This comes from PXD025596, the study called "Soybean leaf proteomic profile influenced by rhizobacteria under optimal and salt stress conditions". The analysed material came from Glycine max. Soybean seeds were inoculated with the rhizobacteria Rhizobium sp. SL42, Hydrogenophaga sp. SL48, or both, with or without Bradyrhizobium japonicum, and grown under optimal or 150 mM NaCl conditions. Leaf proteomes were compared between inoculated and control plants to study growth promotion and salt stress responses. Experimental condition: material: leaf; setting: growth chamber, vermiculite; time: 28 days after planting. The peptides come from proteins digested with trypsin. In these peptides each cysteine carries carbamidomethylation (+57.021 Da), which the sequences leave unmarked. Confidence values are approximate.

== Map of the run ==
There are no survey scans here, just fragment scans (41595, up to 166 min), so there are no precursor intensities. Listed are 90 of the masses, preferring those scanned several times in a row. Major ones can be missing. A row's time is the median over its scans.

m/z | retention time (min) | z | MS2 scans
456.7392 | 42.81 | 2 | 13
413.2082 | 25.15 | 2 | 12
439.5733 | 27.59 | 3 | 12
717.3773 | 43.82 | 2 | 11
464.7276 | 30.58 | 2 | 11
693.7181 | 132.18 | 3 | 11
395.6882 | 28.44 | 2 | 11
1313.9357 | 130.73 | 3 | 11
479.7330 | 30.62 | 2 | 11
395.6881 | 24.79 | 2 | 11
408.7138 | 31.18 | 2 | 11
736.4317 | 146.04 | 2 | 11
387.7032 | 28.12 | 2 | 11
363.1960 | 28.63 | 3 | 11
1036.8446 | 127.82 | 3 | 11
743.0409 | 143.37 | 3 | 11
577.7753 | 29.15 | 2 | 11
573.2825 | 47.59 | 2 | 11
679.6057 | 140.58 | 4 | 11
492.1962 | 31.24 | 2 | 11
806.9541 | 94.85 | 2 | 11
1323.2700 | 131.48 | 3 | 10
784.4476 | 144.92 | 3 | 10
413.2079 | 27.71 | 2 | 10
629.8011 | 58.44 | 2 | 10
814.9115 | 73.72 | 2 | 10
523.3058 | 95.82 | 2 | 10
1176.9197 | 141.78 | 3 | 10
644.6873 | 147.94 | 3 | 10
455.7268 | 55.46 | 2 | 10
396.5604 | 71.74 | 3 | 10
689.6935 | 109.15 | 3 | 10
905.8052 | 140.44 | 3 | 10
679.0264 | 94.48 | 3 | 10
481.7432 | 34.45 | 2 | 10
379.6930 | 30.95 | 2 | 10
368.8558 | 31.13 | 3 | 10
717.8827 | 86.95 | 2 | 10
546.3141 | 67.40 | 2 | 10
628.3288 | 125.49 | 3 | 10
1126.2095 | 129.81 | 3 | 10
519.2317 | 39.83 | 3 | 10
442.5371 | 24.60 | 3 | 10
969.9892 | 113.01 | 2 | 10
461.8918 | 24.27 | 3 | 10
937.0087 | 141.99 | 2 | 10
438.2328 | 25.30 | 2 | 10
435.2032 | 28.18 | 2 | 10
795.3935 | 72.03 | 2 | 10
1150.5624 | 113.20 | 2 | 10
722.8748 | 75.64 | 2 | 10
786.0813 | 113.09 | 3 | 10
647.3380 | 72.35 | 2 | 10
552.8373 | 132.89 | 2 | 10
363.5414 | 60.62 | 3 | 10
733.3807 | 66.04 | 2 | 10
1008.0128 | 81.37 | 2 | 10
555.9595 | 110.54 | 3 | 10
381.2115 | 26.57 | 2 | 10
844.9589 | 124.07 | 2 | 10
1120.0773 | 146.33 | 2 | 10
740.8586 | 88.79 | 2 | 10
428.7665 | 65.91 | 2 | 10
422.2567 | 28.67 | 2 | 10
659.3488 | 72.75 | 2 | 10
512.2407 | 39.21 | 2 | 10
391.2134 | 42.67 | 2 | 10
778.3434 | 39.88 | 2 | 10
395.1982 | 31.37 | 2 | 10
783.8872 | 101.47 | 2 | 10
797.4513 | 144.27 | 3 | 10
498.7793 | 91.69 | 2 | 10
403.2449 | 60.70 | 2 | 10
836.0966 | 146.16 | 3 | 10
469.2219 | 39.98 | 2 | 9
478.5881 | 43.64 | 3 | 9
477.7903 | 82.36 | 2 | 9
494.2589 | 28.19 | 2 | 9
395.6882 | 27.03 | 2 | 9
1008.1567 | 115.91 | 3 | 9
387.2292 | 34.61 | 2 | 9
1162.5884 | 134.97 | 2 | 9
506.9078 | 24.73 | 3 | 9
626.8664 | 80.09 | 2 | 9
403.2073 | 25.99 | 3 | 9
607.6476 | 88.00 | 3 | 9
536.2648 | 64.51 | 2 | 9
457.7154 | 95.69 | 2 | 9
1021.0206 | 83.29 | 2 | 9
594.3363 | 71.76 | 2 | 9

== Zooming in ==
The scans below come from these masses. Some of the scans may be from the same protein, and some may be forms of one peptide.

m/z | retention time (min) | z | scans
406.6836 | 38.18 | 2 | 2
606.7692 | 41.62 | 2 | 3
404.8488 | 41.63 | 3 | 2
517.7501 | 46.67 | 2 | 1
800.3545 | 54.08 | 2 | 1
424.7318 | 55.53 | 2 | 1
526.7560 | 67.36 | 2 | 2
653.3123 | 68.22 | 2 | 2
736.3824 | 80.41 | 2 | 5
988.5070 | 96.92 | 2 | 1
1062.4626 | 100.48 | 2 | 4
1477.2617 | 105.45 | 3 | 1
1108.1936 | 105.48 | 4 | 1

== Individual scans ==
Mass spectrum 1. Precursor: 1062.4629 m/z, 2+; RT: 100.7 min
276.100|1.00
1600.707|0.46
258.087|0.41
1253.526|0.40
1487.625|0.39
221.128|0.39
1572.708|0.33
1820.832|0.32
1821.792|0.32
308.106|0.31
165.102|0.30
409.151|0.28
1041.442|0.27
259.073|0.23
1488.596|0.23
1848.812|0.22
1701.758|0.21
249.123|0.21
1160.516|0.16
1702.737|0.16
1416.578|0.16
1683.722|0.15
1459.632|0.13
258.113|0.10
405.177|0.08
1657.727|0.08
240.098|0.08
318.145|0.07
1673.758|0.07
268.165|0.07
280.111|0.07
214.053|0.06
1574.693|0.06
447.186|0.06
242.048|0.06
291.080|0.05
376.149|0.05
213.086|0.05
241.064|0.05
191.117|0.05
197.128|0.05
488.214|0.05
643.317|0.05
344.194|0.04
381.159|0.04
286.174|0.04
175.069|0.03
Ranking:
  SSTFTCSNRPDYAITFCP - fairly confident, 90%
Peak identities: 276.100 -> y2 | 175.069 -> b2 | 1041.442 -> b9 | 1253.526 -> b11 | 1416.578 -> b12 | 1487.625 -> b13 | 1600.707 -> b14 | 1701.758 -> b15 | 1848.812 -> b16 | 258.113 -> b3-H2O | 405.177 -> b4-H2O | 1683.722 -> b15-H2O | 1459.632 -> a13 | 1572.708 -> a14 | 1673.758 -> a15 | 1820.832 -> a16 | 213.086 -> int PD | 221.128 -> int TF-CO | 249.123 -> int TF | 268.165 -> int AIT-H2O | 280.111 -> int FC-CO | 286.174 -> int AIT | 308.106 -> int FC | 376.149 -> int PDY | 409.151 -> int FTC | 447.186 -> int PDYA

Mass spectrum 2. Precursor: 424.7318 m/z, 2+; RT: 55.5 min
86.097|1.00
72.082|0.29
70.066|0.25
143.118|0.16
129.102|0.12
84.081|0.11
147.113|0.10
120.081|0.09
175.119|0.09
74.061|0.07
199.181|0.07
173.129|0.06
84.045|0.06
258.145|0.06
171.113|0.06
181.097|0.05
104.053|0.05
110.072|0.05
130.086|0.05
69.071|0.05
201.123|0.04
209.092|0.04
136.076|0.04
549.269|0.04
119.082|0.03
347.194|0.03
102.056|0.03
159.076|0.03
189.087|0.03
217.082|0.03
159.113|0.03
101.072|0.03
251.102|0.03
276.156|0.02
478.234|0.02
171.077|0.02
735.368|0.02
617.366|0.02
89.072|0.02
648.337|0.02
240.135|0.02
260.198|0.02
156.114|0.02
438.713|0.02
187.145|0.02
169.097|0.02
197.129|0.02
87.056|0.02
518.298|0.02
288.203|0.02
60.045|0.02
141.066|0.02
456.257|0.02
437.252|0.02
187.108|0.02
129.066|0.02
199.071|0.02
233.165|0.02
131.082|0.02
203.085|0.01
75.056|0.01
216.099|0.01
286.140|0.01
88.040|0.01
Ranking:
  ISVAMAEK - confident, 99%
Peak identities: 147.113 -> y1 | 276.156 -> y2 | 347.194 -> y3 | 478.234 -> y4 | 549.269 -> y5 | 648.337 -> y6 | 735.368 -> y7 | 201.123 -> b2 | 129.102 -> y1-H2O | 130.086 -> y1-NH3 | 258.145 -> y2-H2O | 173.129 -> a2 | 143.118 -> int VA-CO | 159.113 -> int SV-CO | 169.097 -> int SV-H2O | 171.113 -> int VA | 187.108 -> int SV | 203.085 -> int AM | 60.045 -> immonium S | 72.082 -> immonium V | 84.045 -> immonium E-H2O | 84.081 -> immonium K-NH3 | 86.097 -> immonium L/I | 102.056 -> immonium E | 104.053 -> immonium M

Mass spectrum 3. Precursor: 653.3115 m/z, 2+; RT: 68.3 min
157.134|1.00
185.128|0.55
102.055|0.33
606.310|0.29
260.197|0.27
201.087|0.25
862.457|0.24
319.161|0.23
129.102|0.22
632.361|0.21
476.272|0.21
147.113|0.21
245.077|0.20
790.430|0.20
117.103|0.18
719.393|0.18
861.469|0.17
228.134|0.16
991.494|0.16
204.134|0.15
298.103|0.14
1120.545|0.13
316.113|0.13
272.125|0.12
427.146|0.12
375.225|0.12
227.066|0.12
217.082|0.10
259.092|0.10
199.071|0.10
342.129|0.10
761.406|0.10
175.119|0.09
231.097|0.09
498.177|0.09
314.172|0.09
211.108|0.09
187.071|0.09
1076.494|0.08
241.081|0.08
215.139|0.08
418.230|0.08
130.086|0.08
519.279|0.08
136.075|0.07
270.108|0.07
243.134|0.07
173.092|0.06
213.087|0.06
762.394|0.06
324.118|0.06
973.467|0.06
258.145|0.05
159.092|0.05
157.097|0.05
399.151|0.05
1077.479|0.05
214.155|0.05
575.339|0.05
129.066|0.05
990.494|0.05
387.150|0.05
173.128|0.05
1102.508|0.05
Ranking:
  EDAEAAISTVDGK - confident, 99%
Peak identities: 147.113 -> y1 | 204.134 -> y2 | 319.161 -> y3 | 418.230 -> y4 | 519.279 -> y5 | 606.310 -> y6 | 719.393 -> y7 | 790.430 -> y8 | 861.469 -> y9 | 245.077 -> b2 | 316.113 -> b3 | 129.102 -> y1-H2O | 130.086 -> y1-NH3 | 227.066 -> b2-H2O | 298.103 -> b3-H2O | 427.146 -> b4-H2O | 102.055 -> a1 | 217.082 -> a2 | 272.125 -> int AEA | 387.150 -> int DAEA
Further peaks fit a co-eluting peptide: ALEETEGVTDLK (2+), giving 185.128 -> b2 | 260.197 -> y2 | 314.172 -> b3 | 375.225 -> y3 | 476.272 -> y4 | 575.339 -> y5 | 632.361 -> y6 | 761.406 -> y7 | 862.457 -> y8 | 991.494 -> y9

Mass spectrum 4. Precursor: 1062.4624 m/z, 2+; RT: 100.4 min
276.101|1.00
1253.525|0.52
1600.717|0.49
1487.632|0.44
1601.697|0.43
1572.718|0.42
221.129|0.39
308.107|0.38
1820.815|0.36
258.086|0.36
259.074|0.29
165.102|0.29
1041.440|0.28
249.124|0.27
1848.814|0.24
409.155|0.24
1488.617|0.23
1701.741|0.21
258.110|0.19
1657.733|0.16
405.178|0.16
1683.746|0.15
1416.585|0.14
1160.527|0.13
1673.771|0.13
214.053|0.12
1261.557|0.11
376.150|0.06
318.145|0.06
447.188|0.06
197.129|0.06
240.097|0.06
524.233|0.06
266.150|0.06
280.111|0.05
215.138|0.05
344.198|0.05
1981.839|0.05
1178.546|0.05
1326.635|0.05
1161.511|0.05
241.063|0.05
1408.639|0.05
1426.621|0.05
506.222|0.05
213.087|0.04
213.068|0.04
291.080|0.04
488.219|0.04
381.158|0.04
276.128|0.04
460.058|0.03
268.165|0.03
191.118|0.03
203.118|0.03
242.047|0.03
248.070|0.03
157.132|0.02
Same precursor as scan 1 and at about the same time. Shared peaks include that scan's b9, b11, b12, b13, b14, b15, b16 and y2.
Ranking:
  SSTFTCSNRPDYAITFCP - fairly confident, 90%
Peak identities: 276.101 -> y2 | 524.233 -> b5 | 1041.440 -> b9 | 1253.525 -> b11 | 1416.585 -> b12 | 1487.632 -> b13 | 1600.717 -> b14 | 1701.741 -> b15 | 1848.814 -> b16 | 258.110 -> b3-H2O | 405.178 -> b4-H2O | 506.222 -> b5-H2O | 1683.746 -> b15-H2O | 1572.718 -> a14 | 1820.815 -> a16 | 197.129 -> int IT-H2O | 213.087 -> int PD | 215.138 -> int IT | 221.129 -> int TF-CO | 248.070 -> int CS | 249.124 -> int TF | 280.111 -> int FC-CO | 308.107 -> int FC | 376.150 -> int PDY | 409.155 -> int FTC | 447.188 -> int PDYA

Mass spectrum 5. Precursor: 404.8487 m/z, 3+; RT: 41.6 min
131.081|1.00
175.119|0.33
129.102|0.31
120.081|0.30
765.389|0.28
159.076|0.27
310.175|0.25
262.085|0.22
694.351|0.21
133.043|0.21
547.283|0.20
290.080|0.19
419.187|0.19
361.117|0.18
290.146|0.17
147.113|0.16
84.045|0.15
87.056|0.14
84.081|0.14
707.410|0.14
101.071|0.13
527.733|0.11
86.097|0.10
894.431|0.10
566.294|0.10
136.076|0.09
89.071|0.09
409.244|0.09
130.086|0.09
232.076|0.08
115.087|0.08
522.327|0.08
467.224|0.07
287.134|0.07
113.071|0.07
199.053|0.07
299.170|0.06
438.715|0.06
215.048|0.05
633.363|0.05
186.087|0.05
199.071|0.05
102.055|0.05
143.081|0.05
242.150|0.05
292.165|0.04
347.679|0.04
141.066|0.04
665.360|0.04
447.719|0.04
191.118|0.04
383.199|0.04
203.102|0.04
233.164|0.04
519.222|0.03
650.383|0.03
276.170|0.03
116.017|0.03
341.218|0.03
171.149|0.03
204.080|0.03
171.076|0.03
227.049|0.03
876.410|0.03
Ranking:
  SACEAFKEDR - confident, 99%
Peak identities: 175.119 -> y1 | 290.146 -> y2 | 419.187 -> y3 | 547.283 -> y4 | 694.351 -> y5 | 347.679 -> y5²⁺ | 765.389 -> y6 | 383.199 -> y6²⁺ | 894.431 -> y7 | 447.719 -> y7²⁺ | 527.733 -> y8²⁺ | 159.076 -> b2 | 438.715 -> y7-H2O²⁺ | 519.222 -> y8-NH3²⁺ | 141.066 -> b2-H2O | 131.081 -> a2 | 204.080 -> int AC-CO | 232.076 -> int AC | 262.085 -> int CE-CO | 276.170 -> int FK | 290.080 -> int CE | 361.117 -> int ACE | 84.045 -> immonium E-H2O | 84.081 -> immonium K-NH3 | 102.055 -> immonium E | 120.081 -> immonium F | 133.043 -> immonium C(cam)

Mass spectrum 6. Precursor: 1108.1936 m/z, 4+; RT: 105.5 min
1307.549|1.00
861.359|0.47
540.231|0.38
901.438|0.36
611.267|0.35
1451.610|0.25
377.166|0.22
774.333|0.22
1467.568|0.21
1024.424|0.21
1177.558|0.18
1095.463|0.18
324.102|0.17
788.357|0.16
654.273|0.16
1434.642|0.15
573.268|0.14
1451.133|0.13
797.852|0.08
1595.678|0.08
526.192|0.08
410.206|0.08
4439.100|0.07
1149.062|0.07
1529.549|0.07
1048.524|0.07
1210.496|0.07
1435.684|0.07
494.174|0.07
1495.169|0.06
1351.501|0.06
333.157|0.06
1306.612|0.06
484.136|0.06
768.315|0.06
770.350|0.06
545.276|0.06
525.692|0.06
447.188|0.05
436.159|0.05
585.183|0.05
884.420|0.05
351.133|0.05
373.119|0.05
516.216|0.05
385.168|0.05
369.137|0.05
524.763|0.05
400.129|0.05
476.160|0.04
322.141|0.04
Ranking:
  YCCTGPNNTAETCPPTNYSQIFEEQCPDAYSYAYDDK - fairly confident, 90%
Peak identities: 377.166 -> y3 | 540.231 -> y4 | 611.267 -> y5 | 774.333 -> y6 | 861.359 -> y7 | 1024.424 -> y8 | 1095.463 -> y9 | 1210.496 -> y10 | 1307.549 -> y11 | 654.273 -> y11²⁺ | 1467.568 -> y12 | 1451.133 -> y24²⁺ | 324.102 -> b2 | 484.136 -> b3 | 585.183 -> b4 | 1529.549 -> b13 | 1351.501 -> b12-H2O | 322.141 -> int AYS | 373.119 -> int CPD | 410.206 -> int PPTN | 447.188 -> int PDAY | 573.268 -> int PPTNY

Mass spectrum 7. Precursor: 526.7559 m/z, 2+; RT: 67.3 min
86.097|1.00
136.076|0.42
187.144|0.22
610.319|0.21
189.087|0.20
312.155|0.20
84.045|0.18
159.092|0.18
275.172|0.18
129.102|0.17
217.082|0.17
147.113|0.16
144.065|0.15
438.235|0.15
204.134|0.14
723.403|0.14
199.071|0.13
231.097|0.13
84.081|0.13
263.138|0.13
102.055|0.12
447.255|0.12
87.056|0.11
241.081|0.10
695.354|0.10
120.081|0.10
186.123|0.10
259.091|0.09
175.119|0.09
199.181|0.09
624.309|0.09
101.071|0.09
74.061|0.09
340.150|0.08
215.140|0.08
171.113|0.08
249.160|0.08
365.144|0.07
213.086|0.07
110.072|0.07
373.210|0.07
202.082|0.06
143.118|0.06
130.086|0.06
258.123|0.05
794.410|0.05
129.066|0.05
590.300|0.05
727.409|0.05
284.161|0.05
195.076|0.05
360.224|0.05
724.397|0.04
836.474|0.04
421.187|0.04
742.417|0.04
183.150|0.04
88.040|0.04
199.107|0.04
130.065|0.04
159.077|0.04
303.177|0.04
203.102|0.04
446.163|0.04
Ranking:
  EEVAWYAGK - confident, 99%
Peak identities: 147.113 -> y1 | 204.134 -> y2 | 275.172 -> y3 | 438.235 -> y4 | 624.309 -> y5 | 695.354 -> y6 | 794.410 -> y7 | 259.091 -> b2 | 129.102 -> y1-H2O | 130.086 -> y1-NH3 | 186.123 -> y2-H2O | 241.081 -> b2-H2O | 340.150 -> b3-H2O | 102.055 -> a1 | 231.097 -> a2 | 421.187 -> int AWY | 84.045 -> immonium E-H2O | 84.081 -> immonium K-NH3 | 136.076 -> immonium Y | 159.092 -> immonium W

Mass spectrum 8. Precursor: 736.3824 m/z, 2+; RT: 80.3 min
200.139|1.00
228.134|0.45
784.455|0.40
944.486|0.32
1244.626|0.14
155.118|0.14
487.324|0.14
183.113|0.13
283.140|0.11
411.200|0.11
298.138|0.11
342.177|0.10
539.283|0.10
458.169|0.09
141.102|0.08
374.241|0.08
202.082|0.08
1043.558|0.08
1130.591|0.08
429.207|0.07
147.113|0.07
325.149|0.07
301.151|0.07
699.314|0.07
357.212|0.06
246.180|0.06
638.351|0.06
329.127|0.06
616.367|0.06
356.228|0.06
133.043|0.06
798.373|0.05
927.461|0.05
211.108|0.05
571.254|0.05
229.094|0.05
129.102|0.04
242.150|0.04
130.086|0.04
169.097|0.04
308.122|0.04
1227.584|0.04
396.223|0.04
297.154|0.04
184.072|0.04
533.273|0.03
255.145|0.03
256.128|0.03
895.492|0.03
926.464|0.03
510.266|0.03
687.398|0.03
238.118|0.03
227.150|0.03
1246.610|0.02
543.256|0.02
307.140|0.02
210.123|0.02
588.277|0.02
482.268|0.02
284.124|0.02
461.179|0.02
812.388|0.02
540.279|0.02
Ranking:
  NINSVCPAELQVK - confident, 99%
Peak identities: 147.113 -> y1 | 246.180 -> y2 | 374.241 -> y3 | 487.324 -> y4 | 616.367 -> y5 | 687.398 -> y6 | 784.455 -> y7 | 944.486 -> y8 | 1043.558 -> y9 | 1130.591 -> y10 | 1244.626 -> y11 | 228.134 -> b2 | 342.177 -> b3 | 429.207 -> b4 | 129.102 -> y1-H2O | 130.086 -> y1-NH3 | 356.228 -> y3-H2O | 357.212 -> y3-NH3 | 926.464 -> y8-H2O | 927.461 -> y8-NH3 | 1227.584 -> y11-NH3 | 210.123 -> b2-H2O | 211.108 -> b2-NH3 | 325.149 -> b3-NH3 | 411.200 -> b4-H2O | 510.266 -> b5-H2O | 200.139 -> a2 | 141.102 -> int PA-CO | 169.097 -> int PA | 184.072 -> int NS-H2O | 202.082 -> int NS | 242.150 -> int LQ | 283.140 -> int NSV-H2O | 298.138 -> int PAE | 301.151 -> int NSV | 329.127 -> int CPA | 458.169 -> int CPAE | 461.179 -> int NSVC | 539.283 -> int PAELQ | 638.351 -> int PAELQV | 133.043 -> immonium C(cam)

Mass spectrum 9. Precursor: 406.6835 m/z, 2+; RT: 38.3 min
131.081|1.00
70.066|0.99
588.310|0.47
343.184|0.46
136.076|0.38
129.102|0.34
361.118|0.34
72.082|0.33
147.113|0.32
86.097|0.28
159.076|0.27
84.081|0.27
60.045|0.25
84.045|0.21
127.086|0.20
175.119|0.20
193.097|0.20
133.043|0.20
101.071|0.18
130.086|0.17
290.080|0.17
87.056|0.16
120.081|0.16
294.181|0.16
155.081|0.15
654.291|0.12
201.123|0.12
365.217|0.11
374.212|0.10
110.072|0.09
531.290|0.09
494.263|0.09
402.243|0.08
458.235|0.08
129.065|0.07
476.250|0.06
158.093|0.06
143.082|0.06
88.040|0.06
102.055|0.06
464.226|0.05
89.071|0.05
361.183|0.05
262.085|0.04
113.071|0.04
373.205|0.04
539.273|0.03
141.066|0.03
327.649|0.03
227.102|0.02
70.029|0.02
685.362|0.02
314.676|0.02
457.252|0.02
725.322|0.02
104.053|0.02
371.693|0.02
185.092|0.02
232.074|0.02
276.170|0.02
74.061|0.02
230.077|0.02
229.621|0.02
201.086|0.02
Relative to scan 5, the neutral mass is about 400.17 Da lighter. Recurring here: scan 5's b2. Moved by the same mass, divided by the ion's charge: that scan's y4 to 147.113 (y1 here), y5 to 294.181 (y2 here), y6 to 365.217 (y3 here), y7 to 494.263 (y4 here), y8²⁺ to 327.649 (y5²⁺ here).
Ranking:
  SACEAFK - confident, 99%
Peak identities: 147.113 -> y1 | 294.181 -> y2 | 365.217 -> y3 | 494.263 -> y4 | 654.291 -> y5 | 327.649 -> y5²⁺ | 725.322 -> y6 | 159.076 -> b2 | 129.102 -> y1-H2O | 130.086 -> y1-NH3 | 276.170 -> y2-H2O | 476.250 -> y4-H2O | 141.066 -> b2-H2O | 60.045 -> a1 | 131.081 -> a2 | 361.118 -> int ACE | 84.045 -> immonium E-H2O | 84.081 -> immonium K-NH3 | 102.055 -> immonium E | 120.081 -> immonium F | 133.043 -> immonium C(cam)
Further peaks fit a co-eluting peptide: AGPGENLR (2+), giving 129.065 -> b2 | 175.119 -> y1 | 402.243 -> y3 | 531.290 -> y4 | 588.310 -> y5 | 685.362 -> y6

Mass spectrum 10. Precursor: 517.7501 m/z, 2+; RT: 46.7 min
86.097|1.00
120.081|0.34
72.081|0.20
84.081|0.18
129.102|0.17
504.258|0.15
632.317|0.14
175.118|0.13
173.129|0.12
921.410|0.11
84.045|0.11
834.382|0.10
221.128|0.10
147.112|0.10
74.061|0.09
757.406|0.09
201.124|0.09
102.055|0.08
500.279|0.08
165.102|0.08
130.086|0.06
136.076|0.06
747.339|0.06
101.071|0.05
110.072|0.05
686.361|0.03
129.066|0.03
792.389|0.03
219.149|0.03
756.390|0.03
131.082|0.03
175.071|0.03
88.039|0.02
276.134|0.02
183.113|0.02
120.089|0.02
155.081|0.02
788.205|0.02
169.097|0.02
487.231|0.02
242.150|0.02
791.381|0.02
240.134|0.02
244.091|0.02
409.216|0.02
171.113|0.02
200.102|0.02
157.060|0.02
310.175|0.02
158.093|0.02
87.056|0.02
Ranking:
  ISSDGAPTMR - confident, 99%
Peak identities: 175.118 -> y1 | 504.258 -> y4 | 632.317 -> y6 | 747.339 -> y7 | 834.382 -> y8 | 921.410 -> y9 | 201.124 -> b2 | 158.093 -> y1-NH3 | 487.231 -> y4-NH3 | 183.113 -> b2-H2O | 173.129 -> a2 | 101.071 -> int GA-CO | 129.066 -> int GA | 157.060 -> int SS-H2O | 169.097 -> int AP | 175.071 -> int SS | 244.091 -> int DGA | 74.061 -> immonium T | 86.097 -> immonium L/I | 88.039 -> immonium D

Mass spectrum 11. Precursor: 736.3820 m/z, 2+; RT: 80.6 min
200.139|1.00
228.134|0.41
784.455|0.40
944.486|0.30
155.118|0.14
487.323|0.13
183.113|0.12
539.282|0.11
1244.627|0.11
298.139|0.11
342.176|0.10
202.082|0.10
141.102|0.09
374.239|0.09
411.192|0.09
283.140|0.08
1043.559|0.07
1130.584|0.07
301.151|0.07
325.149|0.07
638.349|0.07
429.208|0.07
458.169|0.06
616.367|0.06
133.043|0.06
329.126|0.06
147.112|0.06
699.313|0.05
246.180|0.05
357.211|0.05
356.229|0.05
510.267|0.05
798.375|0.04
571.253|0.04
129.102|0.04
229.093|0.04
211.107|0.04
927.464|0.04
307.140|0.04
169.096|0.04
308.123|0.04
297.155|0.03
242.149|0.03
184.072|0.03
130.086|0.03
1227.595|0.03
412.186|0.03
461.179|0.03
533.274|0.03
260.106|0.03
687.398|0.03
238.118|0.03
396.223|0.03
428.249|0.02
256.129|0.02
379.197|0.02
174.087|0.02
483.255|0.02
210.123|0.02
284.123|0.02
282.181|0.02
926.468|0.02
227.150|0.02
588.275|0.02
The same precursor as scan 8 and at about the same time. The peaks in common include scan 8's y4, y5, y6, y7, y8, y9, y10 and y11.
Ranking:
  NINSVCPAELQVK - confident, 99%
Peak identities: 147.112 -> y1 | 246.180 -> y2 | 374.239 -> y3 | 487.323 -> y4 | 616.367 -> y5 | 687.398 -> y6 | 784.455 -> y7 | 944.486 -> y8 | 1043.559 -> y9 | 1130.584 -> y10 | 1244.627 -> y11 | 228.134 -> b2 | 342.176 -> b3 | 429.208 -> b4 | 129.102 -> y1-H2O | 130.086 -> y1-NH3 | 356.229 -> y3-H2O | 357.211 -> y3-NH3 | 926.468 -> y8-H2O | 927.464 -> y8-NH3 | 1227.595 -> y11-NH3 | 210.123 -> b2-H2O | 211.107 -> b2-NH3 | 325.149 -> b3-NH3 | 412.186 -> b4-NH3 | 510.267 -> b5-H2O | 200.139 -> a2 | 141.102 -> int PA-CO | 169.096 -> int PA | 174.087 -> int NS-CO | 184.072 -> int NS-H2O | 202.082 -> int NS | 242.149 -> int LQ | 260.106 -> int VC | 283.140 -> int NSV-H2O | 298.139 -> int PAE | 301.151 -> int NSV | 329.126 -> int CPA | 458.169 -> int CPAE | 461.179 -> int NSVC | 539.282 -> int PAELQ | 638.349 -> int PAELQV | 133.043 -> immonium C(cam)

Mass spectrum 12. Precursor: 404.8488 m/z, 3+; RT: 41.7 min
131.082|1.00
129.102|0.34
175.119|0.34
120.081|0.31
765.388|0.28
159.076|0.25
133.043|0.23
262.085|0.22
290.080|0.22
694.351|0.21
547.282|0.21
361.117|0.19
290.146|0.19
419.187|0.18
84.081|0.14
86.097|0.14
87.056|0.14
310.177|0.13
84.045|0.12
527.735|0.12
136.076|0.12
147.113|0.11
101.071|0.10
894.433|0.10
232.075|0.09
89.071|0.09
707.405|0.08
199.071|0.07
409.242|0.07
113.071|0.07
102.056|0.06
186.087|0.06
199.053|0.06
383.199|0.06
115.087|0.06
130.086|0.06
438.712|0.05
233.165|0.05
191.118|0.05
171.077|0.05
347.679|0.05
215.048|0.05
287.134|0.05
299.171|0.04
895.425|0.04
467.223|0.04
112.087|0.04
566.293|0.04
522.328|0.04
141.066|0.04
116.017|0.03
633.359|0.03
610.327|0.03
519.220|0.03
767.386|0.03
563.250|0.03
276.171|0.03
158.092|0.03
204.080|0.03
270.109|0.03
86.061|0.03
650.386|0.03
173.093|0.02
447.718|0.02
Same precursor as scan 5 and at about the same time. Recurring here: that scan's y4, y5, y5²⁺, y6, y6²⁺, y7, y7²⁺ and y8²⁺.
Ranking:
  SACEAFKEDR - confident, 99%
Peak identities: 175.119 -> y1 | 290.146 -> y2 | 419.187 -> y3 | 547.282 -> y4 | 694.351 -> y5 | 347.679 -> y5²⁺ | 765.388 -> y6 | 383.199 -> y6²⁺ | 894.433 -> y7 | 447.718 -> y7²⁺ | 527.735 -> y8²⁺ | 563.250 -> y9²⁺ | 159.076 -> b2 | 158.092 -> y1-NH3 | 438.712 -> y7-H2O²⁺ | 519.220 -> y8-NH3²⁺ | 141.066 -> b2-H2O | 131.082 -> a2 | 204.080 -> int AC-CO | 232.075 -> int AC | 262.085 -> int CE-CO | 276.171 -> int FK | 290.080 -> int CE | 361.117 -> int ACE | 84.045 -> immonium E-H2O | 84.081 -> immonium K-NH3 | 102.056 -> immonium E | 112.087 -> immonium R-NH3 | 120.081 -> immonium F | 133.043 -> immonium C(cam)

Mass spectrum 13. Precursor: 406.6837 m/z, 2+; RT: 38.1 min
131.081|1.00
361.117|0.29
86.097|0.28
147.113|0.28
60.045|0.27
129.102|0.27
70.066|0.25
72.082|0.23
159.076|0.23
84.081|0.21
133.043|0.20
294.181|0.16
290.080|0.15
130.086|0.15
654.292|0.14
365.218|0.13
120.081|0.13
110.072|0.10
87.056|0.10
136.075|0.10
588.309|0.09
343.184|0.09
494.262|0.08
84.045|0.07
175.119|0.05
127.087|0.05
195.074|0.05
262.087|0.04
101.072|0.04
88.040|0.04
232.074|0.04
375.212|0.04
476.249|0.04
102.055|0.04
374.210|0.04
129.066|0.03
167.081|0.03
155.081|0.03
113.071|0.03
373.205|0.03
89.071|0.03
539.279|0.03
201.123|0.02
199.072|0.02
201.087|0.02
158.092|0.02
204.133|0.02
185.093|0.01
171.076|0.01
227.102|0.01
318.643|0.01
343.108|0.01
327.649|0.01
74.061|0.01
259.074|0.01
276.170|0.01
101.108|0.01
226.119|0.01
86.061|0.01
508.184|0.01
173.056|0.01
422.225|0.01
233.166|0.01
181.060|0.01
Same precursor as scan 9 and at about the same time. Shared peaks include that scan's b2, y1, y2, y3, y4, y5 and y5²⁺.
Ranking:
  SACEAFK - confident, 99%
Peak identities: 147.113 -> y1 | 294.181 -> y2 | 365.218 -> y3 | 494.262 -> y4 | 654.292 -> y5 | 327.649 -> y5²⁺ | 159.076 -> b2 | 129.102 -> y1-H2O | 130.086 -> y1-NH3 | 276.170 -> y2-H2O | 476.249 -> y4-H2O | 318.643 -> y5-H2O²⁺ | 60.045 -> a1 | 131.081 -> a2 | 201.087 -> int EA | 232.074 -> int AC | 262.087 -> int CE-CO | 290.080 -> int CE | 343.108 -> int ACE-H2O | 361.117 -> int ACE | 508.184 -> int CEAF | 84.045 -> immonium E-H2O | 84.081 -> immonium K-NH3 | 101.108 -> immonium K | 102.055 -> immonium E | 120.081 -> immonium F | 133.043 -> immonium C(cam)

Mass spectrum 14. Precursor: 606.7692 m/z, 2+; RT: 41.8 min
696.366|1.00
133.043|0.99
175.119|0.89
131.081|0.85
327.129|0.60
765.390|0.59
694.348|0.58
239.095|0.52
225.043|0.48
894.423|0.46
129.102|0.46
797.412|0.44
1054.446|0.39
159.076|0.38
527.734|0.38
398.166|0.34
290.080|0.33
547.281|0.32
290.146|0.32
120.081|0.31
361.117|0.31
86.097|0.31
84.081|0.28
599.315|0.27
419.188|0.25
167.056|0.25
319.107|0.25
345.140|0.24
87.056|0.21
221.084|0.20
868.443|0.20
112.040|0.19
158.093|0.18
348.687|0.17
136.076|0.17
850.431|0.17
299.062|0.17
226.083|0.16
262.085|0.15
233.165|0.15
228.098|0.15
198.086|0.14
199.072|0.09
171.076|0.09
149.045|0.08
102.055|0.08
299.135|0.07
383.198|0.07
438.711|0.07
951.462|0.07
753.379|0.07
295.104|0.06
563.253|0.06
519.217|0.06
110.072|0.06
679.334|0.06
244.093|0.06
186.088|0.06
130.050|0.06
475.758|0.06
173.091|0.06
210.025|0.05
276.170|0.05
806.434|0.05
The same neutral mass as scan 5, in a different charge state and at about the same time. The peaks in common include scan 5's y2, y3, y4, y5, y6, y6²⁺, y7 and y8²⁺.
Ranking:
  SACEAFKEDR - confident, 99%
Peak identities: 175.119 -> y1 | 290.146 -> y2 | 419.188 -> y3 | 547.281 -> y4 | 694.348 -> y5 | 765.390 -> y6 | 383.198 -> y6²⁺ | 894.423 -> y7 | 527.734 -> y8²⁺ | 563.253 -> y9²⁺ | 159.076 -> b2 | 319.107 -> b3 | 158.093 -> y1-NH3 | 438.711 -> y7-H2O²⁺ | 519.217 -> y8-NH3²⁺ | 131.081 -> a2 | 361.117 -> int ACE | 84.081 -> immonium K-NH3 | 102.055 -> immonium E | 120.081 -> immonium F | 133.043 -> immonium C(cam)

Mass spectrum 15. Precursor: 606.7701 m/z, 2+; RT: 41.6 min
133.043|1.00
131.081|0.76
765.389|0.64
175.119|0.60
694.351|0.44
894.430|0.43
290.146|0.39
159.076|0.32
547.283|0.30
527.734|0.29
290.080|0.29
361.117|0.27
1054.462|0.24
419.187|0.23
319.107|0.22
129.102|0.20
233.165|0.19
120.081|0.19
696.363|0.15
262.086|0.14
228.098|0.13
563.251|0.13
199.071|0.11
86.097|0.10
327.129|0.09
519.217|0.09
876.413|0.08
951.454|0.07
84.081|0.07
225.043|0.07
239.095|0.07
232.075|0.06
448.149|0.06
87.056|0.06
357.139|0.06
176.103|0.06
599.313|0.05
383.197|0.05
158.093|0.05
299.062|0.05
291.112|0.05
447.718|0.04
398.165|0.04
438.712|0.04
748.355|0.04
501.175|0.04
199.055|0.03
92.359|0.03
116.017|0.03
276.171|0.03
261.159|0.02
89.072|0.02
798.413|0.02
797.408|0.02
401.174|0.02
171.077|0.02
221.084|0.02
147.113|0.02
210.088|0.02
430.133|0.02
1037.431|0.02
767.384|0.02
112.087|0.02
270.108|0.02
The same neutral mass as scan 12, at another charge and at about the same time. Recurring here: that scan's y4, y5, y6, y6²⁺, y7, y7²⁺, y8²⁺ and y9²⁺.
Ranking:
  SACEAFKEDR - confident, 99%
Peak identities: 175.119 -> y1 | 290.146 -> y2 | 419.187 -> y3 | 547.283 -> y4 | 694.351 -> y5 | 765.389 -> y6 | 383.197 -> y6²⁺ | 894.430 -> y7 | 447.718 -> y7²⁺ | 1054.462 -> y8 | 527.734 -> y8²⁺ | 563.251 -> y9²⁺ | 159.076 -> b2 | 319.107 -> b3 | 448.149 -> b4 | 158.093 -> y1-NH3 | 401.174 -> y3-H2O | 748.355 -> y6-NH3 | 876.413 -> y7-H2O | 438.712 -> y7-H2O²⁺ | 1037.431 -> y8-NH3 | 519.217 -> y8-NH3²⁺ | 501.175 -> b5-H2O | 131.081 -> a2 | 291.112 -> a3 | 232.075 -> int AC | 262.086 -> int CE-CO | 276.171 -> int FK | 290.080 -> int CE | 361.117 -> int ACE | 84.081 -> immonium K-NH3 | 112.087 -> immonium R-NH3 | 120.081 -> immonium F | 133.043 -> immonium C(cam)

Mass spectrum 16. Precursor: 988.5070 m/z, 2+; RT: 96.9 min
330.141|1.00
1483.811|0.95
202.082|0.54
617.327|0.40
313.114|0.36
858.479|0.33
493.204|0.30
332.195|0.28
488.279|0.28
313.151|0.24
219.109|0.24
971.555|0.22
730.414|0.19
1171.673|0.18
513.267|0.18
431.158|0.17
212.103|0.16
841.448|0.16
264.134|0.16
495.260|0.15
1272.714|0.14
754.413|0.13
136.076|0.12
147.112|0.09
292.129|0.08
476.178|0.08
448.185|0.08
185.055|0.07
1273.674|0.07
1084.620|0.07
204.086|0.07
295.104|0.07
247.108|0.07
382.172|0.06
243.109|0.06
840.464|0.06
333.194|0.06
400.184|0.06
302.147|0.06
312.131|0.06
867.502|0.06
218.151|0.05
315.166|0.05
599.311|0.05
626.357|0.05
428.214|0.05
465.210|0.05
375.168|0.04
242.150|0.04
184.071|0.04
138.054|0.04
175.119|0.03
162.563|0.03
Ranking:
  SNQYPNTSLIQIEGVNAK - confident, 99%
Peak identities: 147.112 -> y1 | 218.151 -> y2 | 332.195 -> y3 | 488.279 -> y5 | 617.327 -> y6 | 730.414 -> y7 | 858.479 -> y8 | 971.555 -> y9 | 1084.620 -> y10 | 1171.673 -> y11 | 1272.714 -> y12 | 1483.811 -> y14 | 202.082 -> b2 | 330.141 -> b3 | 493.204 -> b4 | 315.166 -> y3-NH3 | 599.311 -> y6-H2O | 840.464 -> y8-H2O | 841.448 -> y8-NH3 | 184.071 -> b2-H2O | 185.055 -> b2-NH3 | 312.131 -> b3-H2O | 313.114 -> b3-NH3 | 476.178 -> b4-NH3 | 302.147 -> a3 | 465.210 -> a4 | 212.103 -> int PN | 242.150 -> int IQ | 243.109 -> int NQ | 264.134 -> int QY-CO | 292.129 -> int QY | 313.151 -> int PNT | 375.168 -> int YPN | 400.184 -> int PNTS | 428.214 -> int QIEG | 513.267 -> int PNTSL | 136.076 -> immonium Y

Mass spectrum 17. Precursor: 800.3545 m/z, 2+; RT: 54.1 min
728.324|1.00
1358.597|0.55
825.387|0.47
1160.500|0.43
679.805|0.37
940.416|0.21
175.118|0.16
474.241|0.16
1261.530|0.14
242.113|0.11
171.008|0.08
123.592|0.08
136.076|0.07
Ranking:
  SGPPTGYDSTYGAGNR - confident, 99%
Peak identities: 175.118 -> y1 | 474.241 -> y5 | 825.387 -> y8 | 940.416 -> y9 | 1160.500 -> y11 | 1261.530 -> y12 | 1358.597 -> y13 | 679.805 -> y13²⁺ | 728.324 -> y14²⁺ | 242.113 -> b3 | 136.076 -> immonium Y

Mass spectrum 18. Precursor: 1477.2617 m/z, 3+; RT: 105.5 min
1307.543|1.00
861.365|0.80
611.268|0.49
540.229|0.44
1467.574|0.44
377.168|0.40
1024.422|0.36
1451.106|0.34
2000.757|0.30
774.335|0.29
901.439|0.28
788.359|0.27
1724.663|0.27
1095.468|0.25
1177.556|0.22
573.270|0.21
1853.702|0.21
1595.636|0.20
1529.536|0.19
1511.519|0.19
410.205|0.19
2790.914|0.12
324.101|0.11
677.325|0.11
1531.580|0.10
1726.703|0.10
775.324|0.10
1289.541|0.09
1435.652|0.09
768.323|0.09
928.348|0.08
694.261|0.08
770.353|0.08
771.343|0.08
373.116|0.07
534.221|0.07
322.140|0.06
The same neutral mass as scan 6, in a different charge state and at about the same time. Shared peaks include scan 6's y5, y6, y7, y8, y9, y11, y12 and y24²⁺.
Ranking:
  YCCTGPNNTAETCPPTNYSQIFEEQCPDAYSYAYDDK - fairly confident, 90%
Peak identities: 377.168 -> y3 | 540.229 -> y4 | 611.268 -> y5 | 774.335 -> y6 | 861.365 -> y7 | 1024.422 -> y8 | 1095.468 -> y9 | 1307.543 -> y11 | 1467.574 -> y12 | 1595.636 -> y13 | 1724.663 -> y14 | 1853.702 -> y15 | 2000.757 -> y16 | 1451.106 -> y24²⁺ | 324.101 -> b2 | 1529.536 -> b13 | 1289.541 -> y11-H2O | 1511.519 -> b13-H2O | 322.140 -> int AYS | 373.116 -> int CPD | 410.205 -> int PPTN | 534.221 -> int FEEQ | 573.270 -> int PPTNY

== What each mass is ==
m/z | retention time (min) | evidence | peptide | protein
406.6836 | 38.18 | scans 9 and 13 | SACEAFK | Thaumatin-like protein (I1L925)
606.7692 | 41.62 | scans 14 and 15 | SACEAFKEDR | Thaumatin-like protein (I1L925)
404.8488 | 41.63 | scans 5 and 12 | SACEAFKEDR | Thaumatin-like protein (I1L925)
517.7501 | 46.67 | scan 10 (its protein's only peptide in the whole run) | ISSDGAPTMR | dynamin GTPase (I1LVI3) (rests on one peptide)
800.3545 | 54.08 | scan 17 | SGPPTGYDSTYGAGNR | Transcription initiation factor TFIID subunit 15b (I1MZV7)
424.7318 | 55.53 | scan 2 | ISVAMAEK | Transcription initiation factor TFIID subunit 15b (I1MZV7)
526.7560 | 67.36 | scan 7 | EEVAWYAGK | Ribosomal protein L35A (C6TBI4)
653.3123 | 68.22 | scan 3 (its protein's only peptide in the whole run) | EDAEAAISTVDGK | RRM domain-containing protein (I1J4U7) (rests on one peptide)
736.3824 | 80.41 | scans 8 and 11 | NINSVCPAELQVK | Thaumatin-like protein (I1L925)
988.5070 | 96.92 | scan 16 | SNQYPNTSLIQIEGVNAK | Ribosomal protein L35A (C6TBI4)
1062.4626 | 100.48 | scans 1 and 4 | SSTFTCSNRPDYAITFCP | Thaumatin-like protein (I1L925)
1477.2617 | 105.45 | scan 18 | YCCTGPNNTAETCPPTNYSQIFEEQCPDAYSYAYDDK | Thaumatin-like protein (I1L925)
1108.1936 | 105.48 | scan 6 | YCCTGPNNTAETCPPTNYSQIFEEQCPDAYSYAYDDK | Thaumatin-like protein (I1L925)

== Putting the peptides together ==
- Scans 1, 4, 5, 6, 8, 9, 11, 12, 13, 14, 15 and 18: 5 peptides of Thaumatin-like protein (LOC100816057, I1L925). These scans cover residues 176-188 and 199-263 of its 263 residues.
- Scans 2 and 17: 2 peptides of Transcription initiation factor TFIID subunit 15b (LOC100819953, I1MZV7). These scans cover residues 325-340 and 452-459 of its 508 residues.
- Scans 7 and 16: 2 peptides of Ribosomal protein L35A (LOC100800463, C6TBI4). These scans cover residues 26-52 of its 112 residues.